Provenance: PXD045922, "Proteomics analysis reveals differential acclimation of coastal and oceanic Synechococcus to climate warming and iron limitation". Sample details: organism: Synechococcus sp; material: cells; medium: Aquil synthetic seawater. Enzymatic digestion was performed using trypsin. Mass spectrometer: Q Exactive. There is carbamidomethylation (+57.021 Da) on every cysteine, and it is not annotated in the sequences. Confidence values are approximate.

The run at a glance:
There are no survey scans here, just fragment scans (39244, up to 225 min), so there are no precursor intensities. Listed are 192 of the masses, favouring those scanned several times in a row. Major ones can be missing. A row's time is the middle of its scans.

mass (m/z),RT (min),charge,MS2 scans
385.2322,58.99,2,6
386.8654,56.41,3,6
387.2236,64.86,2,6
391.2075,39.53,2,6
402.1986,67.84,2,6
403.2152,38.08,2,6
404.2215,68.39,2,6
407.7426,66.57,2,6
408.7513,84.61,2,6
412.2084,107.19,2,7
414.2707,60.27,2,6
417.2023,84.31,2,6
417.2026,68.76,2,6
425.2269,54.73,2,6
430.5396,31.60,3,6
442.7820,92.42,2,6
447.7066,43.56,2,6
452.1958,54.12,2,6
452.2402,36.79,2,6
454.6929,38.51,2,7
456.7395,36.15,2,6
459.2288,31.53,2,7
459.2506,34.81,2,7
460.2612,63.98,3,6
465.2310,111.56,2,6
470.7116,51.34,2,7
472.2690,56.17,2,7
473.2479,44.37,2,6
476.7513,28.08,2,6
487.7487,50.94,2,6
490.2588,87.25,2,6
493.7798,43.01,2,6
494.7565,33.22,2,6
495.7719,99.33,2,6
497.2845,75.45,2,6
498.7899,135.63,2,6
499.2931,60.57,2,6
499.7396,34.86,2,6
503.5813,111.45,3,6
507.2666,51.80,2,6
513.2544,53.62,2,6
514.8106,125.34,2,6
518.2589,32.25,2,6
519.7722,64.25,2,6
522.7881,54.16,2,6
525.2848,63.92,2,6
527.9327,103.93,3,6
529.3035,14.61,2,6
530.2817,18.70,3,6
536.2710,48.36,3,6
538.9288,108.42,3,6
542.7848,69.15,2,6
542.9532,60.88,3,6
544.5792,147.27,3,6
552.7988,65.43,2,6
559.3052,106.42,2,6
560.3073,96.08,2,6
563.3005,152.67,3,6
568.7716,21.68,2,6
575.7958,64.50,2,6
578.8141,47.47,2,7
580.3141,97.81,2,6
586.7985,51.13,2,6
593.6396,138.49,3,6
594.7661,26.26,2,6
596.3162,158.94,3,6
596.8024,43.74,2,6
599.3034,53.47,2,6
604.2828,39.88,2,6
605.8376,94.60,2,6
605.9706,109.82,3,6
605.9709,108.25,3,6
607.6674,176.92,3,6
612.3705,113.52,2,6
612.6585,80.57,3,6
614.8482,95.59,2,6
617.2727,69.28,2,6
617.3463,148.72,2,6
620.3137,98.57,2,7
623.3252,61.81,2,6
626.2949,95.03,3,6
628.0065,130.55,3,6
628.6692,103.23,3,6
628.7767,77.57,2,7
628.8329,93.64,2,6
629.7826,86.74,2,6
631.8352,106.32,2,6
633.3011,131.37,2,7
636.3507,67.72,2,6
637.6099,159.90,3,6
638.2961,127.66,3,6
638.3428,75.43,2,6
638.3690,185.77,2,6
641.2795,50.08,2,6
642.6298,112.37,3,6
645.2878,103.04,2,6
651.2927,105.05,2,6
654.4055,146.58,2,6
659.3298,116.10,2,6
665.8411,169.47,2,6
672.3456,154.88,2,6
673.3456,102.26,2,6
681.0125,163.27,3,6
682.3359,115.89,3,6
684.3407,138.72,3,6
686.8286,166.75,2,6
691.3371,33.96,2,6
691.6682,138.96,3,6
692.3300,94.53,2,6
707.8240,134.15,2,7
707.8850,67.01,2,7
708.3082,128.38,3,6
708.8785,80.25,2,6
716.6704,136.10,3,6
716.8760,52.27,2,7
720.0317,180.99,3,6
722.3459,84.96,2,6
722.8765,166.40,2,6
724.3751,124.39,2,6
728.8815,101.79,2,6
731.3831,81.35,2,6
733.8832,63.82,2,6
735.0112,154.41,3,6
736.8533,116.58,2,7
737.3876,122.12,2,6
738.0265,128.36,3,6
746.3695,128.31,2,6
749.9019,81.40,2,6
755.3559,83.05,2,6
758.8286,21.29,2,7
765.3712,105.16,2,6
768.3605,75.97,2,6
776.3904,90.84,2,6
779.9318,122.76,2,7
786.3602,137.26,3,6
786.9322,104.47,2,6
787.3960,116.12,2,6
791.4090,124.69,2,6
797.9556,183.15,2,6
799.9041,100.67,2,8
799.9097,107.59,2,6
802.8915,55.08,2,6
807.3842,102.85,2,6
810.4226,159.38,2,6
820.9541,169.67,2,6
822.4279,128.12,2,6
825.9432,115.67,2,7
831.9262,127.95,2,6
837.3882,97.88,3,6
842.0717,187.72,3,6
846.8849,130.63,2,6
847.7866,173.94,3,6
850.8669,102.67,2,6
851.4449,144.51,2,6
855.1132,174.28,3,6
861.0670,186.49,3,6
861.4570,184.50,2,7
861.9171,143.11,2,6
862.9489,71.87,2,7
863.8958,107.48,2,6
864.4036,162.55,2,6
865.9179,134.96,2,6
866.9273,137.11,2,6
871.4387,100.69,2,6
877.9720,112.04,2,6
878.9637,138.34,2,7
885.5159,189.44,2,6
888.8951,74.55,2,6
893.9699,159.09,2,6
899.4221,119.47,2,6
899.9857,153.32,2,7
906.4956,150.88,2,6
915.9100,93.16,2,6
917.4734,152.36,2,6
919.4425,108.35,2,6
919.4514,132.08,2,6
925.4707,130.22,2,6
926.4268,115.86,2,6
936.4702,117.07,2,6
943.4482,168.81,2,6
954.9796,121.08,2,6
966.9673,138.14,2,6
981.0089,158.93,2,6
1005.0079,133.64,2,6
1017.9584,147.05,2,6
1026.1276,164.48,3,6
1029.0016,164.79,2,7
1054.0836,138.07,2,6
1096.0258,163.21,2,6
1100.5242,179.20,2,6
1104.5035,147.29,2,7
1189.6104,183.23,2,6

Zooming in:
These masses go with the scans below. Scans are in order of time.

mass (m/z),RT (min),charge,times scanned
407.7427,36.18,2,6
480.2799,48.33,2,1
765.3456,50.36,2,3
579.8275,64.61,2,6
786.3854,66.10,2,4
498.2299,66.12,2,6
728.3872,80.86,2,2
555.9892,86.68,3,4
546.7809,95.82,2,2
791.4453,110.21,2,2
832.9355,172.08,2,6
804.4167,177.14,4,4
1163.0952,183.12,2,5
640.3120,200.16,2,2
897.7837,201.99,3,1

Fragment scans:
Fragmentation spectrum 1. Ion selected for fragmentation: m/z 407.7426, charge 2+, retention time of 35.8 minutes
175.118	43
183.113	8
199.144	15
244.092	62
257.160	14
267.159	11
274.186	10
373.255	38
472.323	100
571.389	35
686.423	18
Annotation: 175.118 is y1, 199.144 is internal VV, 244.092 is b3, 257.160 is y2-NH3, 274.186 is y2, 373.255 is y3, 472.323 is y4, 571.389 is y5, 686.423 is y6
Candidates, best first: {"AGDVVVVR": 0.99}

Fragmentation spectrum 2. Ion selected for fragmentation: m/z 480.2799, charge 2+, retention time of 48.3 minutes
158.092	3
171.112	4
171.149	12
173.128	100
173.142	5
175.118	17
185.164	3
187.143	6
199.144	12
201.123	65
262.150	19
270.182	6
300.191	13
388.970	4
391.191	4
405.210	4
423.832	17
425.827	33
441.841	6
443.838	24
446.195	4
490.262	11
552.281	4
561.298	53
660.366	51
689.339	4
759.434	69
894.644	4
Annotation: 158.092 is y1-NH3, 171.112 is internal VA, 171.149 is internal VV-CO, 173.128 is a2, 175.118 is y1, 199.144 is internal VV, 201.123 is b2, 262.150 is y2, 270.182 is internal VVA, 300.191 is b3, 391.191 is y3, 490.262 is y4, 561.298 is y5, 660.366 is y6, 759.434 is y7
Candidates, best first: {"TVVVAVESR": 0.99}

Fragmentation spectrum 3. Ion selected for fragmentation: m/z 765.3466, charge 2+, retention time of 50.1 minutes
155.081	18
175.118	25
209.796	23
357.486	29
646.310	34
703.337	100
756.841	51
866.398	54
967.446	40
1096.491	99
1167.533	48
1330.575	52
Annotation: 155.081 is internal GP, 175.118 is y1, 646.310 is y6, 703.337 is y7, 756.841 is p-NH3++, 866.398 is y8, 967.446 is y9, 1096.491 is y10, 1167.533 is y11, 1330.575 is y12
Candidates, best first: {"QAYAETYGPTTGDR": 0.99}

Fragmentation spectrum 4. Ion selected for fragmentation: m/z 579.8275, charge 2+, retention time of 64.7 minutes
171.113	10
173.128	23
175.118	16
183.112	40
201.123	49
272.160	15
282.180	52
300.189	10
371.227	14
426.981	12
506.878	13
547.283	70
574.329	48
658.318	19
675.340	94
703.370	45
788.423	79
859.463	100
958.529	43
Annotation: 171.113 is internal VA, 173.128 is a2, 175.118 is y1, 183.112 is b2-H2O, 201.123 is b2, 272.160 is internal TVA, 282.180 is b3-H2O, 300.189 is b3, 371.227 is b4, 547.283 is y5, 658.318 is y6-NH3, 675.340 is y6, 788.423 is y7, 859.463 is y8, 958.529 is y9
Candidates, best first: {"VTVAIQGESVR": 0.99}

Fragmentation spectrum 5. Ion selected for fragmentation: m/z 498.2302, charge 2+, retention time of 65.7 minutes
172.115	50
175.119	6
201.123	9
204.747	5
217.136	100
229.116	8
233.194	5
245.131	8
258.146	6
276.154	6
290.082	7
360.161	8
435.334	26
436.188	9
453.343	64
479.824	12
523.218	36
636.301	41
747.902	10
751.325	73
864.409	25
Annotation: 201.123 is internal LS, 217.136 is a2, 229.116 is internal LD, 245.131 is b2, 258.146 is y2-H2O, 276.154 is y2, 290.082 is internal CE, 360.161 is b3, 436.188 is y3, 523.218 is y4, 636.301 is y5, 751.325 is y6, 864.409 is y7
Candidates, best first: {"MLDLSCEK": 0.99}

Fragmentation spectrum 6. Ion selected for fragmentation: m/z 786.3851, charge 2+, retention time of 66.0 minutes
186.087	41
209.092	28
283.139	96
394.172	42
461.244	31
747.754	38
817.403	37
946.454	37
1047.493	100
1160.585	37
Annotation: 186.087 is internal GQ, 209.092 is b2-H2O, 283.139 is internal PGQ, 394.172 is b4-H2O, 461.244 is y4, 817.403 is y7, 946.454 is y8, 1047.493 is y9, 1160.585 is y10
Candidates, best first: {"EPGQLTEDQITANR": 0.90}

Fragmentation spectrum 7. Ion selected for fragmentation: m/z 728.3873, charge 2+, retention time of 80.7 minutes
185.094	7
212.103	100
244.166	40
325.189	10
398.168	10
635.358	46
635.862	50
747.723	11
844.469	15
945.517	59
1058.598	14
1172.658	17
Annotation: 212.103 is internal PN, 244.166 is y2, 325.189 is internal PNL, 398.168 is b4, 635.358 is y11++, 635.862 is y11++ isotope, 844.469 is y7, 945.517 is y8, 1058.598 is y9, 1172.658 is y10
Candidates, best first: {"DAPNLTELETKPK": 0.50, "DAPNITELETKPK": 0.50}

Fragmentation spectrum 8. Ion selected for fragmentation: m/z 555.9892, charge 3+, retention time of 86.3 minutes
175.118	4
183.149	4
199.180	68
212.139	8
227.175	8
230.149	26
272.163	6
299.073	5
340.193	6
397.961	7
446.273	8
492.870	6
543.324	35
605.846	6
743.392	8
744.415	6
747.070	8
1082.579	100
Annotation: 175.118 is y1, 199.180 is a2, 212.139 is internal TK-H2O, 227.175 is b2, 230.149 is internal TK, 272.163 is y5++, 446.273 is y4, 543.324 is y5, 605.846 is y11++, 743.392 is y7, 1082.579 is y10
Candidates, best first: {"LIGATKPLEAEPGTIR": 0.90}

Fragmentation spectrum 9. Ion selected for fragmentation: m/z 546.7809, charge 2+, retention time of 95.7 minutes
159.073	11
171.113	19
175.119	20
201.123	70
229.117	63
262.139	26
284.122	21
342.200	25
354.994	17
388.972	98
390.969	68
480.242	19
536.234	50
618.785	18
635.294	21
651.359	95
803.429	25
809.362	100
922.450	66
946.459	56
Annotation: 171.113 is b2, 262.139 is y2, 536.234 is b5, 635.294 is b6, 809.362 is y7, 922.450 is y8, 946.459 is b9
Candidates, best first: {"GLIDDVPVDK with a sodium ion in place of a proton (+21.982 Da); the site is not settled": 0.90}

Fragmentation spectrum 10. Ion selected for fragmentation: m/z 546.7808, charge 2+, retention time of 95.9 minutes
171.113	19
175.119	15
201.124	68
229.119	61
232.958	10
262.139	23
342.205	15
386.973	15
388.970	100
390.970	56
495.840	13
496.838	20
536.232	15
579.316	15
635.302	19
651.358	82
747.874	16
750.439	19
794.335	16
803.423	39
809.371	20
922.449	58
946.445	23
The same precursor as scan 9 and at about the same time. The peaks in common include scan 9's b2, b5, b6, b9, y2, y7 and y8.
Annotation: 171.113 is b2, 262.139 is y2, 536.232 is b5, 635.302 is b6, 809.371 is y7, 922.449 is y8, 946.445 is b9
Candidates, best first: {"GLIDDVPVDK, carrying a sodium ion in place of a proton (+21.982 Da) at an undetermined site": 0.90}

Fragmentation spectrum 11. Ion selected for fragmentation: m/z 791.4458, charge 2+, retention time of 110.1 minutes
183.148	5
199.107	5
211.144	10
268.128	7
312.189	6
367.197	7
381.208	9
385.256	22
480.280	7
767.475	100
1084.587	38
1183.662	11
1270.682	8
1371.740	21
Annotation: 183.148 is a2, 199.107 is internal PT, 211.144 is b2, 312.189 is b3, 381.208 is b4-H2O, 385.256 is y3, 480.280 is b5-H2O, 767.475 is y7, 1084.587 is y10, 1183.662 is y11, 1270.682 is y12, 1371.740 is y13
Candidates, best first: {"LPTSVTTDPSVVPLR": 0.90}

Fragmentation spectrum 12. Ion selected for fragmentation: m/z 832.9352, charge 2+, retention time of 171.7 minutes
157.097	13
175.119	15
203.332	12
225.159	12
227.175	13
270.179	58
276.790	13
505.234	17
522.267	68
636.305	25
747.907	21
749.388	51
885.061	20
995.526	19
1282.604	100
Annotation: 157.097 is b2, 175.119 is y1, 227.175 is internal LL, 270.179 is b3, 505.234 is y4-NH3, 522.267 is y4, 636.305 is y5, 749.388 is y6, 995.526 is y8, 1282.604 is y11
Candidates, best first: {"VGLLGDDFVLNPSYR": 0.99}

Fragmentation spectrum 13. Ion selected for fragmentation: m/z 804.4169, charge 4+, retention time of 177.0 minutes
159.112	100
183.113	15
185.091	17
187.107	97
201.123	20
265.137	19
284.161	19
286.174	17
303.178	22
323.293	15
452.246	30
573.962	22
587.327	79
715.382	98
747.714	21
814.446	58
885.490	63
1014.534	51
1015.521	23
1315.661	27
Annotation: 159.112 is a2, 183.113 is internal VT-H2O, 185.091 is internal PS, 187.107 is b2, 201.123 is internal VT, 286.174 is b3, 303.178 is y2, 587.327 is y5, 715.382 is y6, 814.446 is y7, 885.490 is y8, 1014.534 is y9
Candidates, best first: {"SVVTTVVTAADAAGRFPSQNDLEAVQGNIQR": 0.90}

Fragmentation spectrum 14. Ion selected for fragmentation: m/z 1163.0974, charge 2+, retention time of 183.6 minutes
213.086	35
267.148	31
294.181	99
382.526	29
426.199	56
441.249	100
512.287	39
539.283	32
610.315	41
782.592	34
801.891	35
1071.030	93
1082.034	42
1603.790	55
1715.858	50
Annotation: 213.086 is internal PD, 294.181 is y2, 426.199 is internal PDGGV, 441.249 is y3, 512.287 is y4, 539.283 is internal PDGGVI, 610.315 is b7, 801.891 is y14++, 1071.030 is y20++, 1715.858 is y15
Candidates, best first: {"ALPDGGVIINTLNGDQNVAFFK + a sodium ion in place of a proton (+21.982 Da) (site open)": 0.40}

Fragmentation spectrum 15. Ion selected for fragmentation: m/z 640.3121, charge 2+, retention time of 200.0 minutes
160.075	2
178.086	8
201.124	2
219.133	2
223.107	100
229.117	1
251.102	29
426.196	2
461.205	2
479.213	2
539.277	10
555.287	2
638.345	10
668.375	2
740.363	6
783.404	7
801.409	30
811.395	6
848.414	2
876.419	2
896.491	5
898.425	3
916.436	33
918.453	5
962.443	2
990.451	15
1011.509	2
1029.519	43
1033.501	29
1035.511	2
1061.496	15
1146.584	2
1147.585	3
Annotation: -
Candidates, best first: none found

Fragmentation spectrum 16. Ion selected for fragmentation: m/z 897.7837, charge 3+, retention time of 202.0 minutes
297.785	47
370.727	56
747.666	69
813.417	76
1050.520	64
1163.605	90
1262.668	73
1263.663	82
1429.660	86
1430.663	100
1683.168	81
Annotation: 813.417 is y7, 1050.520 is b10, 1163.605 is b11, 1262.668 is b12, 1263.663 is b12 isotope, 1429.660 is y13, 1430.663 is y13 isotope
Candidates, best first: {"GGIDFQPITVLVPGGEEFPFTFSSK, carrying a sodium ion in place of a proton (+21.982 Da) at an undetermined site": 0.40}

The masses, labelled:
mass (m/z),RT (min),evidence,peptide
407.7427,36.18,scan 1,AGDVVVVR
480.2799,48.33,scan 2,TVVVAVESR
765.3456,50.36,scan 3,QAYAETYGPTTGDR
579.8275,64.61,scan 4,VTVAIQGESVR
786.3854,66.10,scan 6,EPGQLTEDQITANR
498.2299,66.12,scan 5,MLDLSCEK
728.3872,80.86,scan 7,DAPNLTELETKPK (I or L uncertain)
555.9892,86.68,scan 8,LIGATKPLEAEPGTIR
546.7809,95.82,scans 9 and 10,GLIDDVPVDK with a sodium ion in place of a proton (+21.982 Da); the site is not settled
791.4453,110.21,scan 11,LPTSVTTDPSVVPLR
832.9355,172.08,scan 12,VGLLGDDFVLNPSYR
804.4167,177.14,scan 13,SVVTTVVTAADAAGRFPSQNDLEAVQGNIQR
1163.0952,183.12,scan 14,"ALPDGGVIINTLNGDQNVAFFK plus a sodium ion in place of a proton (+21.982 Da), site not determined (only a guess)"
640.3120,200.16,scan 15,not assigned
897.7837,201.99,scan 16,"GGIDFQPITVLVPGGEEFPFTFSSK and a sodium ion in place of a proton (+21.982 Da), position not fixed by the fragments (only a guess)"